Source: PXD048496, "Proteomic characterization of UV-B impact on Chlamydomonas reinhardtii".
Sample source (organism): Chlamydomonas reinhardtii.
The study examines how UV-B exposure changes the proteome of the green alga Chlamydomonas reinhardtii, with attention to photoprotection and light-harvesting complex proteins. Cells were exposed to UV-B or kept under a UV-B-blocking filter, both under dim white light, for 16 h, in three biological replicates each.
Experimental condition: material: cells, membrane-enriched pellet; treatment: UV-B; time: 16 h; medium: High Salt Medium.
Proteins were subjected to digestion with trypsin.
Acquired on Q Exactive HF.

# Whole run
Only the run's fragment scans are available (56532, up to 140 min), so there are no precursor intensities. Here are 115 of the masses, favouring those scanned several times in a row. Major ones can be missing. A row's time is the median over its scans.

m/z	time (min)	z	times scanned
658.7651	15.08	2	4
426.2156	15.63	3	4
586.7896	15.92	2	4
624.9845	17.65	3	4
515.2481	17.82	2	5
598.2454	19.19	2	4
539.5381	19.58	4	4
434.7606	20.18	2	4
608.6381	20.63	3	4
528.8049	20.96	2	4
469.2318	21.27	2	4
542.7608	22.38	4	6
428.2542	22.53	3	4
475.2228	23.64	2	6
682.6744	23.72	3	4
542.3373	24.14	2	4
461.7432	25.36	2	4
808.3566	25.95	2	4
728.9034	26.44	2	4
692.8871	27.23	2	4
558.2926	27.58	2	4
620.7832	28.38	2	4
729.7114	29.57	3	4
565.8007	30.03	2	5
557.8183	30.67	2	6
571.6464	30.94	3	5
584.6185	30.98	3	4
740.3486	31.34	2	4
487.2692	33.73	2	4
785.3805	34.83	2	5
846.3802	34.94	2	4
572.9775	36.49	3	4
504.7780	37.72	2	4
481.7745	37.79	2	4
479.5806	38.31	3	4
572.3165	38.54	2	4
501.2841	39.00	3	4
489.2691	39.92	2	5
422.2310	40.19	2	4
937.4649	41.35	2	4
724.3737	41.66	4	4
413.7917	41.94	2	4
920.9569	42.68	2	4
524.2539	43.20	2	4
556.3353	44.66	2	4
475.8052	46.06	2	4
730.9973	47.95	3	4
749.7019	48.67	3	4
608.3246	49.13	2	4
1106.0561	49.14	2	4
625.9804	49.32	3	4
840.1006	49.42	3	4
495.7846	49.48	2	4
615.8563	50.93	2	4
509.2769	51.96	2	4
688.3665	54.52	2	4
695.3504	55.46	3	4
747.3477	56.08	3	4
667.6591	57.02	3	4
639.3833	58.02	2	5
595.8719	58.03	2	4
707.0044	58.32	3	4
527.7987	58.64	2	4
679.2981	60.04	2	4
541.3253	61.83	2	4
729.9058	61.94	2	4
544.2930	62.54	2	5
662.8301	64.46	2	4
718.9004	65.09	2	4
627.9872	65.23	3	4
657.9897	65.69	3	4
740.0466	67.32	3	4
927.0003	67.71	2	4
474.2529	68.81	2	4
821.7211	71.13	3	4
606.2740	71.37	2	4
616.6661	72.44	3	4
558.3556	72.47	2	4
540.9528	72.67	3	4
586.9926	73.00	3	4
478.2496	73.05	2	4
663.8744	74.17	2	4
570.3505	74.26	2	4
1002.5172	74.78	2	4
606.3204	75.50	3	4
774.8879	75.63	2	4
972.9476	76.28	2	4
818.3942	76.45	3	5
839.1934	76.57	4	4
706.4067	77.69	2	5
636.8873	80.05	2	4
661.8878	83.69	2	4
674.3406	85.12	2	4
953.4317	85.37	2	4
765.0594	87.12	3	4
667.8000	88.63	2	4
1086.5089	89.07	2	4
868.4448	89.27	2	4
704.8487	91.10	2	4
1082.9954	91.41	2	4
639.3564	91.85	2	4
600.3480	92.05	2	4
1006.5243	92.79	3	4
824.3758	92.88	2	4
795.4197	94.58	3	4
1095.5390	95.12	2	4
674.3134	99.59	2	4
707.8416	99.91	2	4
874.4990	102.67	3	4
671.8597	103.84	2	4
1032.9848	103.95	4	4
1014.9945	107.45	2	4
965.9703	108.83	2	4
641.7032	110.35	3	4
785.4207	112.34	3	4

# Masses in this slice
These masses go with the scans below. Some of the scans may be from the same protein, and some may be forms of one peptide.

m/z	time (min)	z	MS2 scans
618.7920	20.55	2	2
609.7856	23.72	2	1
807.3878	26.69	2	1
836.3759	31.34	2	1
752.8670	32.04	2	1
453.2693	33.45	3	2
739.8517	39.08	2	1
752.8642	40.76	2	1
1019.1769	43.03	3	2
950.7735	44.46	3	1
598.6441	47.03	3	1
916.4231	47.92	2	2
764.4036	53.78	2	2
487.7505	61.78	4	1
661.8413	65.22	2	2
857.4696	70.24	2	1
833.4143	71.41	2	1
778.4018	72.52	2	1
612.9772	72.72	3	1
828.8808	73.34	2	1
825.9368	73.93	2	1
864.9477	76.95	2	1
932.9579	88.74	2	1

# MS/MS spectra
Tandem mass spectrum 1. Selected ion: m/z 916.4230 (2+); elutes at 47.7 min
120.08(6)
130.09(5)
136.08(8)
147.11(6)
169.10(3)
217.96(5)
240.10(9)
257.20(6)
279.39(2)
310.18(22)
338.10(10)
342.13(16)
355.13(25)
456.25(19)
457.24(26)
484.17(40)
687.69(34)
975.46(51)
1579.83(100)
Hits:
1. (+27.99)-NPDEVTKEEYAAFYK [40%]
Identified fragments: imm(F) = 120.08; y1-17 = 130.09; imm(Y) = 136.08; y1 = 147.11; b2 = 240.10; y2 = 310.18; b3-17 = 338.10; int(PDE) = 342.13; b3 = 355.13; y3 = 457.24; b4 = 484.17

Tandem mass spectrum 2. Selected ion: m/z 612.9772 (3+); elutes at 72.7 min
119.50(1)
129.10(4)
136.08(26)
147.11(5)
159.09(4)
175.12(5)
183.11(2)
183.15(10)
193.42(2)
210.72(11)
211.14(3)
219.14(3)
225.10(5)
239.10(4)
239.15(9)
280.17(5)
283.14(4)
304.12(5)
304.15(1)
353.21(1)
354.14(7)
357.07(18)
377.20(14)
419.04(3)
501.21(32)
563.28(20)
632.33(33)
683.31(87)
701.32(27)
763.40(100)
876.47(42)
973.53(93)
Hits:
1. HSEFISYPISLWTEK [99%]
Identified fragments: y1-18 = 129.10; imm(Y) = 136.08; y1 = 147.11; imm(W) = 159.09; int(PI-28) = 183.15; int(PI) = 211.14; b2 = 225.10; b3 = 354.14; y3 = 377.20; b4 = 501.21; y4 = 563.28; b6-18 = 683.31; b6 = 701.32; y6 = 763.40; y7 = 876.47; y8 = 973.53

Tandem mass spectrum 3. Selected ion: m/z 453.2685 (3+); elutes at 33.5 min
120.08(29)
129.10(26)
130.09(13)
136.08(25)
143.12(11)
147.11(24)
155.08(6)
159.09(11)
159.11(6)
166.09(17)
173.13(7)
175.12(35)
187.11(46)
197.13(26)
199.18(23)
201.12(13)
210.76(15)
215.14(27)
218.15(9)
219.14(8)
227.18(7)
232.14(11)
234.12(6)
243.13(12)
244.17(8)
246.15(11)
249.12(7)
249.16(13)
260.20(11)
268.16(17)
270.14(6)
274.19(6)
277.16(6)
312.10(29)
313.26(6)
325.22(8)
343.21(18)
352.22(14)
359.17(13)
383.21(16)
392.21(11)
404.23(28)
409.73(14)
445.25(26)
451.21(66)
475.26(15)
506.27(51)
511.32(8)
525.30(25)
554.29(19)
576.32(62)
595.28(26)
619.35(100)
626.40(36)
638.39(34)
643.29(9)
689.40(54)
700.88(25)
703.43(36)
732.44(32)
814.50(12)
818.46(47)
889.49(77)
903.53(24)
Hits:
1. ELLLADSKEVLK [99%]
Identified fragments: y1-18 = 129.10; y1-17 = 130.09; y1 = 147.11; a2 = 215.14; b2 = 243.13; y2 = 260.20; y6-18^2 = 343.21; y6^2 = 352.22; y7^2 = 409.73; y8^2 = 445.25; y6 = 703.43; y7 = 818.46; y8 = 889.49

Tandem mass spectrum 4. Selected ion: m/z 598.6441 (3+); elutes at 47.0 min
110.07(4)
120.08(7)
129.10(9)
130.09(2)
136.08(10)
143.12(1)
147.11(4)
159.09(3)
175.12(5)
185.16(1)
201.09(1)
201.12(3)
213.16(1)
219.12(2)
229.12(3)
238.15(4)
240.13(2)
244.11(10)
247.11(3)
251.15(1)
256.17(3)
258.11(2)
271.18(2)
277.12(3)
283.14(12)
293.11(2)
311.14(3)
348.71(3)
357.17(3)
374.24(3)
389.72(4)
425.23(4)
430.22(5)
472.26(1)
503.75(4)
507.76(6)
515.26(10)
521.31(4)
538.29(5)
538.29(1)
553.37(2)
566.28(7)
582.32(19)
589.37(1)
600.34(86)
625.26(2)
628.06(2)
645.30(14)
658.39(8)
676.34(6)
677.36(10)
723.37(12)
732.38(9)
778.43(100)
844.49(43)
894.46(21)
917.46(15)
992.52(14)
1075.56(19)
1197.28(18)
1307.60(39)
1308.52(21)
Hits:
1. (+27.99)-KVQEVQHEWDLLNK [20%]
2. K(+27.99)VQEVQHEWDLLNK [15%]
Identified fragments for the leading candidate: imm(H) = 110.07; a1 = 129.10; y1-17 = 130.09; y1 = 147.11; imm(W) = 159.09; b2-18 = 238.15; b2 = 256.17; y3 = 374.24; b7-18^2 = 430.22; b8^2 = 503.75; b10-18^2 = 645.30; b6-17 = 723.37; b10 = 1307.60

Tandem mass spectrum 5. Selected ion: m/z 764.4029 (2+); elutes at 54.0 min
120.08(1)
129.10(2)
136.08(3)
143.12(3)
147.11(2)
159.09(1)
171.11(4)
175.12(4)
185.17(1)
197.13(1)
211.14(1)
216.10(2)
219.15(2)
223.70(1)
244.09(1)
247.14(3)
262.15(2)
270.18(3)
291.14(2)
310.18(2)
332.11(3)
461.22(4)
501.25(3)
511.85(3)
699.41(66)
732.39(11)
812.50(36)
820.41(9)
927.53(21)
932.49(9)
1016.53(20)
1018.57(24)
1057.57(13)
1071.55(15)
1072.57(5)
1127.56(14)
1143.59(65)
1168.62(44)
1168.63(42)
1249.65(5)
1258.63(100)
Hits:
1. GIVDSEDLPLNISR [99%]
Identified fragments: a2 = 143.12; b2 = 171.11; y1 = 175.12; int(LP) = 211.14; y2 = 262.15; b3 = 270.18; int(DSE) = 332.11; y6 = 699.41; y7 = 812.50; y8 = 927.53; y11 = 1258.63

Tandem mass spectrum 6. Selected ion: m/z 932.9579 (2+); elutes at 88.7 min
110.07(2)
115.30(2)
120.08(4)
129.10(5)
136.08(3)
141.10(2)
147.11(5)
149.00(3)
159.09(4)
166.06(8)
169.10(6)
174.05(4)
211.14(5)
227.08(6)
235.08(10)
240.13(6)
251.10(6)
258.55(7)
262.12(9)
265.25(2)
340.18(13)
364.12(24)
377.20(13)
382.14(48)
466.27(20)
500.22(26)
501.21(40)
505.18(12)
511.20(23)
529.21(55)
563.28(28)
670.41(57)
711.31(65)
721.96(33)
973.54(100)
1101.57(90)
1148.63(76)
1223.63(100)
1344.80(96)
Against scan 2, the neutral mass is about 27.99 Da heavier. Recurring here: scan 2's y1, y3, y4 and y8. Shifted by that mass: scan 2's b3 to 382.14, b4 to 529.21.
Hits:
1. (+27.99)-HSEFISYPISLWTEK [90%]
Identified fragments: imm(H) = 110.07; imm(F) = 120.08; y1-18 = 129.10; imm(Y) = 136.08; y1 = 147.11; imm(W) = 159.09; b1 = 166.06; int(PI) = 211.14; b2-18 = 235.08; int(SY) = 251.10; b3-18 = 364.12; y3 = 377.20; b3 = 382.14; a4 = 501.21; b4-18 = 511.20; b4 = 529.21; y4 = 563.28; b6-18 = 711.31; y8 = 973.54; y10 = 1223.63

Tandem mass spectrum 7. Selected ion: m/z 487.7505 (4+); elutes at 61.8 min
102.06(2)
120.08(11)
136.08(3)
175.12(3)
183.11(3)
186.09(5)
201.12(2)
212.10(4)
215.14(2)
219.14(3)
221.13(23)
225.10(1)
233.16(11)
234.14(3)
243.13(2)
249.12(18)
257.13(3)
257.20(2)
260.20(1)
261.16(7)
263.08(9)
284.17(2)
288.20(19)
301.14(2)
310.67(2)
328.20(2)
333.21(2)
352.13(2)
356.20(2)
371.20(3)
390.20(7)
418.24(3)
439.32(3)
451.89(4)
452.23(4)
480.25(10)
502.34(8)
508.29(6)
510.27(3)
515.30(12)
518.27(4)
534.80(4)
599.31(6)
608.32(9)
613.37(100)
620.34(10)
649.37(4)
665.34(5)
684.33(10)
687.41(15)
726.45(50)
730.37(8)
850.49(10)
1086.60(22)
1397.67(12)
Hits:
1. FLEVDEEAERLVFSHK [99%]
Identified fragments: imm(E) = 102.06; imm(F) = 120.08; a2 = 233.16; b2 = 261.16; y2 = 284.17; y3 = 371.20; b3 = 390.20; y8^2 = 508.29; y4 = 518.27; y9-18^2 = 534.80; y10-18^2 = 599.31; y10^2 = 608.32; y12^2 = 730.37; y9 = 1086.60

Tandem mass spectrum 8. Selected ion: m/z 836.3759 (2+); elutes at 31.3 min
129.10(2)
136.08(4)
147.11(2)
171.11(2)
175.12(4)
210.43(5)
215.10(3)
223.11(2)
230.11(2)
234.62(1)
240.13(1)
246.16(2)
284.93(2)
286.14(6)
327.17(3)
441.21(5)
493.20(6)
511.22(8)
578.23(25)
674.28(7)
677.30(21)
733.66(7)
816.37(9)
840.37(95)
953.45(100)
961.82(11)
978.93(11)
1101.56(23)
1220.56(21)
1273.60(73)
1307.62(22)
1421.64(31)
Hits:
1. YSNSD(-18.01)GIIYVGC(+57.02)GER [85%]
Identified fragments: imm(Y) = 136.08; int(GI) = 171.11; y1 = 175.12; a2 = 223.11; y5 = 578.23; y6 = 677.30; y7 = 840.37; y8 = 953.45; y11 = 1220.56; y12 = 1307.62; y13 = 1421.64

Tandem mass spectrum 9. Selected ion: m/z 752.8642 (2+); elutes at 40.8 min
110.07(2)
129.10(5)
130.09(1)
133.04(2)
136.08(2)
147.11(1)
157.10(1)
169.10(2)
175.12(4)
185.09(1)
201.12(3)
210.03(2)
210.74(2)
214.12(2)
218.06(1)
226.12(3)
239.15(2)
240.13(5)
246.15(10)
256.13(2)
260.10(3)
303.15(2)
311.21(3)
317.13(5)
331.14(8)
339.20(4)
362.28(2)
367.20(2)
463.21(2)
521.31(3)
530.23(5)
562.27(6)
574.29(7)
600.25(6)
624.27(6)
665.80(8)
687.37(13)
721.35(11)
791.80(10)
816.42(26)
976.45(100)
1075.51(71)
Hits:
1. LGC(+57.02)VVC(+57.02)ELAAADAR [99%]
Identified fragments: imm(C(cam)) = 133.04; y1 = 175.12; int(AAA) = 214.12; int(GC(+57.02)) = 218.06; y2 = 246.15; int(C(+57.02)V) = 260.10; a3 = 303.15; int(GC(+57.02)V) = 317.13; b3 = 331.14; y6 = 574.29; y7 = 687.37; y8 = 816.42; y9 = 976.45; y10 = 1075.51

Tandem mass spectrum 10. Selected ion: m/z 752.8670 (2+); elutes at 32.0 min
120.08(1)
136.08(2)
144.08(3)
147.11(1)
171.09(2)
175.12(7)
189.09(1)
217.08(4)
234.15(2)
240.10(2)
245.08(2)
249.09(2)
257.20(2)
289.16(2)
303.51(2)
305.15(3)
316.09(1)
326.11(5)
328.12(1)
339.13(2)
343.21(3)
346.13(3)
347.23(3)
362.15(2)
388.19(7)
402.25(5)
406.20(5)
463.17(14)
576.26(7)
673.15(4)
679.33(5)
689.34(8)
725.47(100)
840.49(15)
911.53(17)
Hits:
1. TDETM(+15.99)ADPLLLNR [99%]
Identified fragments: y1 = 175.12; a2 = 189.09; b2 = 217.08; int(DE) = 245.08; int(TM(+15.99)) = 249.09; y2 = 289.16; b3-18 = 328.12; b3 = 346.13; y3 = 402.25; y6 = 725.47; y7 = 840.49; y8 = 911.53

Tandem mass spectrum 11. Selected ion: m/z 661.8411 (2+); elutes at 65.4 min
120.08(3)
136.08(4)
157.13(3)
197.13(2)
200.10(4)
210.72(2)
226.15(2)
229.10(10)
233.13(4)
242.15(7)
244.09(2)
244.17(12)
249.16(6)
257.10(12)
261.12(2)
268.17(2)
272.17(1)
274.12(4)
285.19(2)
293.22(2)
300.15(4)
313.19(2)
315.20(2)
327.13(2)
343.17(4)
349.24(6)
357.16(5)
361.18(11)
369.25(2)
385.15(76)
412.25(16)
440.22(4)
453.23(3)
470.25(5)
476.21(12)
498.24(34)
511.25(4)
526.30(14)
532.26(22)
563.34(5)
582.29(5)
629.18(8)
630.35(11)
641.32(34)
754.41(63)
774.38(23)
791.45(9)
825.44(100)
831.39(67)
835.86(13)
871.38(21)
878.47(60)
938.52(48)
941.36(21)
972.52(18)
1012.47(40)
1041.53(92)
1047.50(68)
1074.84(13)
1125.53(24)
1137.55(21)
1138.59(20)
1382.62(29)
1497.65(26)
Hits:
1. C(+39.99)IQLAIDNPAPK [75%]
Identified fragments: y2-18 = 226.15; a2 = 229.10; y2 = 244.17; b2 = 257.10; int(AID) = 300.15; y3 = 315.20; int(DNP) = 327.13; a3 = 357.16; b3 = 385.15; y4 = 412.25; int(IDNP) = 440.22; a4 = 470.25; b4 = 498.24; y5 = 526.30; y6 = 641.32; y7 = 754.41; y8 = 825.44; y9 = 938.52

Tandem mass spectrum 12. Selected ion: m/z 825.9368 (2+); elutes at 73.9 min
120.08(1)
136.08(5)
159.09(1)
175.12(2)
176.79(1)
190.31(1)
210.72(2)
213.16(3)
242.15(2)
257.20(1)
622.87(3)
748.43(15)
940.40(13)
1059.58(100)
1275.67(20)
Hits:
1. VLYTDPVDYLVTPR [90%]
Identified fragments: imm(Y) = 136.08; y1 = 175.12; b2 = 213.16; y6 = 748.43; y9 = 1059.58; y11 = 1275.67

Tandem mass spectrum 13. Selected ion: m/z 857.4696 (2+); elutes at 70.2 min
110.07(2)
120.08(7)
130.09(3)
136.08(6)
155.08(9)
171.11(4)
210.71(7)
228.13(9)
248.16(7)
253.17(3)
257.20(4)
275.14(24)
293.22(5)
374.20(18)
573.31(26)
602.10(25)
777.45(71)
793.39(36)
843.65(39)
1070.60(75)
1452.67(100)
Hits:
1. (+27.99)-FVVQAAVGHPLTVYGK [40%]
Identified fragments: imm(H) = 110.07; imm(F) = 120.08; y1-17 = 130.09; imm(Y) = 136.08; int(AV) = 171.11; int(VQ) = 228.13; b2 = 275.14; b3 = 374.20; b5 = 573.31; y7 = 777.45; y10 = 1070.60

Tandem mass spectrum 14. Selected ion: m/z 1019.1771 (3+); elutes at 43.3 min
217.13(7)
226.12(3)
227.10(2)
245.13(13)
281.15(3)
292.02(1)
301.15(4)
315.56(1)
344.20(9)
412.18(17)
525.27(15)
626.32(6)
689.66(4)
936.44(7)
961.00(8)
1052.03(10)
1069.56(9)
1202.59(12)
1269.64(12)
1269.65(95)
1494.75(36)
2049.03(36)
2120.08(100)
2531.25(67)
Hits:
1. KRVEQAAQSAAEPQPDTLGAAPEGQPFVY [90%]
Identified fragments: int(PF-28) = 217.13; int(PQ) = 226.12; int(EP) = 227.10; int(PF) = 245.13; y2 = 281.15; int(PFV) = 344.20; int(PEGQ) = 412.18; y4 = 525.27; b12-18^2 = 626.32; y8 = 936.44; b18^2 = 961.00; b21-17^2 = 1052.03; b10 = 1069.56; b12 = 1269.65; b14 = 1494.75; b20 = 2049.03; b21 = 2120.08; b25 = 2531.25

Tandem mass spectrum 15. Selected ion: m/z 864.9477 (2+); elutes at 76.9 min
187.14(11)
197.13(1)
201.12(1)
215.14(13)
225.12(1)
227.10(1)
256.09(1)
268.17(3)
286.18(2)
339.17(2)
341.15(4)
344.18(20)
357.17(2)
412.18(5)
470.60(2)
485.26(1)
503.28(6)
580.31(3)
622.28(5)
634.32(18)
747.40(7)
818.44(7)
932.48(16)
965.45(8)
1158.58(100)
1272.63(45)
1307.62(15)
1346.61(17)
Hits:
1. TLEINPENAIMNELK [99%]
Identified fragments: a2 = 187.14; b2-18 = 197.13; b2 = 215.14; int(PE) = 227.10; int(NPE) = 341.15; b3 = 344.18; int(PENA) = 412.18; y4 = 503.28; y5 = 634.32; y6 = 747.40; y7 = 818.44; y8 = 932.48; b9-17 = 965.45; y10 = 1158.58; y11 = 1272.63

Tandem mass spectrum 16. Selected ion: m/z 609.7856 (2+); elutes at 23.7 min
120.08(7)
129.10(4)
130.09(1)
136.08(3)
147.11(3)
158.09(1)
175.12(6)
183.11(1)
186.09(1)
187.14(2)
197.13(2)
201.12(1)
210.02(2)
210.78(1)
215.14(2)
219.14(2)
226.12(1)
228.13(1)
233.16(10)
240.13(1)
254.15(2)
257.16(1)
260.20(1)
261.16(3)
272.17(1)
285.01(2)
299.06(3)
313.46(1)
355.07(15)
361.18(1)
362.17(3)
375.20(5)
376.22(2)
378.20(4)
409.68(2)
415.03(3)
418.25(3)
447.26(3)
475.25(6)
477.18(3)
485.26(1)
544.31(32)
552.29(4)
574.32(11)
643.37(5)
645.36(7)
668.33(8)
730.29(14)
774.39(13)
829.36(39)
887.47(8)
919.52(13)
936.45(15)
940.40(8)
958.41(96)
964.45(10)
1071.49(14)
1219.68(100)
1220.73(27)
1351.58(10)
Hits:
1. FLEVD(-18.01)EEAER [60%]
2. FLEVDE(-18.01)EAER [15%]
3. FLEVDEE(-18.01)AER [15%]
Identified fragments for the leading candidate: imm(F) = 120.08; y1-17 = 158.09; y1 = 175.12; a2 = 233.16; b2 = 261.16; y3 = 375.20; y6 = 730.29; y7 = 829.36; y8-18 = 940.40; y8 = 958.41; y9 = 1071.49

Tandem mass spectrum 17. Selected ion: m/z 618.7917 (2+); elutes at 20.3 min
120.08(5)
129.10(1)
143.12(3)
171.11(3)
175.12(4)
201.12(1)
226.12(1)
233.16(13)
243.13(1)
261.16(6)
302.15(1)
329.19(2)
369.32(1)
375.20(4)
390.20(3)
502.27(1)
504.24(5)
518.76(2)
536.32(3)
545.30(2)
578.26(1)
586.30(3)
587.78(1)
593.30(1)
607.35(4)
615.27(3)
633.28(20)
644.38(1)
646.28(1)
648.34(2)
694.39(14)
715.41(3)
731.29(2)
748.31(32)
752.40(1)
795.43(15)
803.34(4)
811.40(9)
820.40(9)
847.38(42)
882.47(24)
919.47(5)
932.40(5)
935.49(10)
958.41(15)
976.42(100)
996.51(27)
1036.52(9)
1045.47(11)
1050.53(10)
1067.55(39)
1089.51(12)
Against scan 7, the neutral mass is about 711.40 Da lighter. Shared peaks include scan 7's b2 and b3. Shifted by that mass: scan 7's y9 to 375.20 (y3 here).
Hits:
1. FLEVDEEAER [99%]
Identified fragments: imm(F) = 120.08; y1 = 175.12; a2 = 233.16; int(LE) = 243.13; b2 = 261.16; y3 = 375.20; b3 = 390.20; y4 = 504.24; y5-18 = 615.27; y5 = 633.28; y6-17 = 731.29; y6 = 748.31; y7 = 847.38; y8-18 = 958.41; y8 = 976.42; y9 = 1089.51

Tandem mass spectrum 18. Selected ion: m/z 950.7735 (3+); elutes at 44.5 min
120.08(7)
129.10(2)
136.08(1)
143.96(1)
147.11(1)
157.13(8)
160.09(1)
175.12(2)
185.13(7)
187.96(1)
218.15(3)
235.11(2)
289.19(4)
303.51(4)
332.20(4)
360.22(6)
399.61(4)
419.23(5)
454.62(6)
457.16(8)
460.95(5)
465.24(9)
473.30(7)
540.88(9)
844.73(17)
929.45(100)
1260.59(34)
Hits:
1. ALFSSEEAQTAHASNTFEPDEDLAAAK [90%]
Identified fragments: imm(F) = 120.08; y1-18 = 129.10; y1 = 147.11; a2 = 157.13; b2 = 185.13; y2 = 218.15; int(FS) = 235.11; y3 = 289.19; b3 = 332.20; y4 = 360.22; b4 = 419.23; int(PDED) = 457.16; y9^2 = 465.24; y5 = 473.30; y9 = 929.45

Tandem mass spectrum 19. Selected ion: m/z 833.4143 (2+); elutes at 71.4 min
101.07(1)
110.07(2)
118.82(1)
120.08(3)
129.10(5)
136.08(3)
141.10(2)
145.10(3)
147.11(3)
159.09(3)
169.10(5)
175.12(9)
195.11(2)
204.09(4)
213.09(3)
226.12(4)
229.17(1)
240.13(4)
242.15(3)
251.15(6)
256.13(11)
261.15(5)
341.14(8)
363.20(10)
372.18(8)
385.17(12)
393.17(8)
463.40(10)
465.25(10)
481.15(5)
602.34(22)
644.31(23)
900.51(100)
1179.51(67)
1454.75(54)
Hits:
1. (+27.99)-VQEVQHEWDLLNK [40%]
Identified fragments: imm(Q) = 101.07; imm(H) = 110.07; y1-18 = 129.10; y1 = 147.11; imm(W) = 159.09; b2 = 256.13; y2 = 261.15; b3 = 385.17

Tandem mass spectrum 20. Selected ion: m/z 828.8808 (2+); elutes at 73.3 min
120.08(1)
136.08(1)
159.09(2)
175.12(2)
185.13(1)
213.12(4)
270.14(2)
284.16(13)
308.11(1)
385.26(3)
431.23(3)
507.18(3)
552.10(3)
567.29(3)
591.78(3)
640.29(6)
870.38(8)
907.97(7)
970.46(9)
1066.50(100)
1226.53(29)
Hits:
1. (+27.99)-AIAFC(+57.02)PVTEC(+57.02)SFAR [85%]
Identified fragments: imm(F) = 120.08; y1 = 175.12; a2 = 185.13; b2 = 213.12; b3 = 284.16; int(FC(+57.02)) = 308.11; b4 = 431.23; y5 = 640.29; y7 = 870.38; y9 = 1066.50; y10 = 1226.53

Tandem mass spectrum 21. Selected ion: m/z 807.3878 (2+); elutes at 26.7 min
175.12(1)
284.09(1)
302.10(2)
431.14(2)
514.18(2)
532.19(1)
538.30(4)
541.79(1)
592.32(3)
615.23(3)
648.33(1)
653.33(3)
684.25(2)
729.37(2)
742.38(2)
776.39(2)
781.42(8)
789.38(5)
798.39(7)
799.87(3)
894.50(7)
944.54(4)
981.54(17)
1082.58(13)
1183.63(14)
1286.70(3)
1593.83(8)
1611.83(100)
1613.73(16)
Hits:
1. (+27.99)-SGEETTSLKDYVTR [80%]
Identified fragments: y1 = 175.12; b3-18 = 284.09; b3 = 302.10; b4 = 431.14; b5-18 = 514.18; b5 = 532.19; y4 = 538.30; y9^2 = 541.79; y10^2 = 592.32; b6-18 = 615.23; y11-17^2 = 648.33; y5 = 653.33; y6 = 781.42; y7 = 894.50; y8 = 981.54; y9 = 1082.58; y10 = 1183.63

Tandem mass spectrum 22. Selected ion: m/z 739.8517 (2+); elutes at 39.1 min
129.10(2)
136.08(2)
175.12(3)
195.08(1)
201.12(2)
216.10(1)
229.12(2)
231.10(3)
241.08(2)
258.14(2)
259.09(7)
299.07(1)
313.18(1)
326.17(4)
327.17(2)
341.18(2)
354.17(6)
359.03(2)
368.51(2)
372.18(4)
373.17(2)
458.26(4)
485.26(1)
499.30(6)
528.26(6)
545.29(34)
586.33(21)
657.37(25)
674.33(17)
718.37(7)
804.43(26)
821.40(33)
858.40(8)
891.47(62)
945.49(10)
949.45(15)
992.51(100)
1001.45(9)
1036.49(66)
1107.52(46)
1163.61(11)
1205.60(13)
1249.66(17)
Hits:
1. EELASQFEPLC(+57.02)R [99%]
Identified fragments: y1 = 175.12; int(SQ) = 216.10; a2 = 231.10; b2-18 = 241.08; b2 = 259.09; b3-18 = 354.17; b3 = 372.18; y4-17 = 528.26; y4 = 545.29; y5 = 674.33; y6 = 821.40; y7 = 949.45; y8 = 1036.49; y9 = 1107.52
Looks chimeric with: LDSGLTSFASGPAVR (2+, m/z 739.38): b2 = 229.12; b4 = 373.17; y5 = 499.30; y6 = 586.33; y7 = 657.37; y8 = 804.43; y9 = 891.47; y10 = 992.51

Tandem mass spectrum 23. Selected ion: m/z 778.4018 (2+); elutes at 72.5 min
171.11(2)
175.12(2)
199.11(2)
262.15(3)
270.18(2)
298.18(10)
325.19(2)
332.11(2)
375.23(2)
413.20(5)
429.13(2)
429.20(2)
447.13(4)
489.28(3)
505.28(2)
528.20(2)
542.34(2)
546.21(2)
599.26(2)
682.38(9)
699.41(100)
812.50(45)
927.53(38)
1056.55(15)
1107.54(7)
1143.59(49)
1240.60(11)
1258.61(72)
Against scan 5, this peptide measures about 28.00 Da heavier. Shared peaks include scan 5's y1, y2, y6, y7, y8 and y11. Moved by the same mass: scan 5's b2 to 199.11, b3 to 298.18.
Hits:
1. (+27.99)-GIVDSEDLPLNISR [85%]
Identified fragments: a2 = 171.11; y1 = 175.12; b2 = 199.11; y2 = 262.15; a3 = 270.18; b3 = 298.18; int(PLN) = 325.19; int(DSE) = 332.11; y3 = 375.23; b4 = 413.20; int(DSED) = 447.13; y4 = 489.28; y6-17 = 682.38; y6 = 699.41; y7 = 812.50; y8 = 927.53; y9 = 1056.55; y10 = 1143.59; y11-18 = 1240.60; y11 = 1258.61

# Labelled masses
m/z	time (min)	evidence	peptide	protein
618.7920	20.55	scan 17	FLEVDEEAER	Ribosomal protein S1 homologue (Q70DX8)
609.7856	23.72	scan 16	FLEVD(-18.01)EEAER (site uncertain)	Ribosomal protein S1 homologue (Q70DX8)
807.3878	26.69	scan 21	(+27.99)-SGEETTSLKDYVTR (uncertain)	Histidine kinase/HSP90-like ATPase domain-containing protein (A8J1U1), if the peptide is right
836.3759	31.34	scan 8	YSNSD(-18.01)GIIYVGC(+57.02)GER	H(+)-transporting two-sector ATPase (A8I164)
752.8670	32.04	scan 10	TDETM(+15.99)ADPLLLNR	SQD1
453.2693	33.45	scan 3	ELLLADSKEVLK	SAM-dependent MTase RsmB/NOP-type domain-containing protein (A0A2K3DXQ0)
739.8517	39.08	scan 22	EELASQFEPLC(+57.02)R	Histidine kinase/HSP90-like ATPase domain-containing protein (A8J1U1)
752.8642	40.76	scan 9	LGC(+57.02)VVC(+57.02)ELAAADAR	SAM-dependent MTase RsmB/NOP-type domain-containing protein (A0A2K3DXQ0)
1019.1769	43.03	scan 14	KRVEQAAQSAAEPQPDTLGAAPEGQPFVY	Ribosomal protein S1 homologue (Q70DX8)
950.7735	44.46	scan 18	ALFSSEEAQTAHASNTFEPDEDLAAAK	U2A'/phosphoprotein 32 family A C-terminal domain-containing protein (A0A2K3CV63)
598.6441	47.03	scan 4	(+27.99)-KVQEVQHEWDLLNK (only a guess)	Histidine kinase/HSP90-like ATPase domain-containing protein (A8J1U1), if the peptide is right
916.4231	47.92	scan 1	(+27.99)-NPDEVTKEEYAAFYK (only a guess)	Histidine kinase/HSP90-like ATPase domain-containing protein (A8J1U1), if the peptide is right
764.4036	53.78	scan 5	GIVDSEDLPLNISR	Histidine kinase/HSP90-like ATPase domain-containing protein (A8J1U1)
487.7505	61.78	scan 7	FLEVDEEAERLVFSHK	Ribosomal protein S1 homologue (Q70DX8)
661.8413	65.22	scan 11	C(+39.99)IQLAIDNPAPK (uncertain)	SQD1, if the peptide is right
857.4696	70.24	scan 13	(+27.99)-FVVQAAVGHPLTVYGK (only a guess)	SQD1, if the peptide is right
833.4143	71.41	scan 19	(+27.99)-VQEVQHEWDLLNK (only a guess)	Histidine kinase/HSP90-like ATPase domain-containing protein (A8J1U1), if the peptide is right
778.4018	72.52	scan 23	(+27.99)-GIVDSEDLPLNISR	Histidine kinase/HSP90-like ATPase domain-containing protein (A8J1U1)
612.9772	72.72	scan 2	HSEFISYPISLWTEK	Histidine kinase/HSP90-like ATPase domain-containing protein (A8J1U1)
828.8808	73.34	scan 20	(+27.99)-AIAFC(+57.02)PVTEC(+57.02)SFAR	Ribosomal protein S1 homologue (Q70DX8)
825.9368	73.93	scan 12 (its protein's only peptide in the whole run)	VLYTDPVDYLVTPR	Uncharacterized protein (A0A2K3DN53) (rests on one peptide)
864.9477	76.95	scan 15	TLEINPENAIMNELK	Histidine kinase/HSP90-like ATPase domain-containing protein (A8J1U1)
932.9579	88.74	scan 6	(+27.99)-HSEFISYPISLWTEK	Histidine kinase/HSP90-like ATPase domain-containing protein (A8J1U1)

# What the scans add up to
- Scans 2, 5, 6, 15, 22 and 23: 4 peptides of Histidine kinase/HSP90-like ATPase domain-containing protein (CHLRE_09g386750v5, A8J1U1). These scans cover residues 201-215, 360-373, 535-546 and 606-620 of its 705 residues. Scans 1, 4, 19 and 21 may belong here too.
- Scans 3 and 9: 2 peptides of SAM-dependent MTase RsmB/NOP-type domain-containing protein (CHLRE_03g179860v5, A0A2K3DXQ0). These scans cover residues 703-714 and 809-822 of its 918 residues.
- Scans 7, 14, 16, 17 and 20: 4 peptides of Ribosomal protein S1 homologue (S1, Q70DX8). These scans cover residues 164-177, 280-295 and 408-436 of its 436 residues.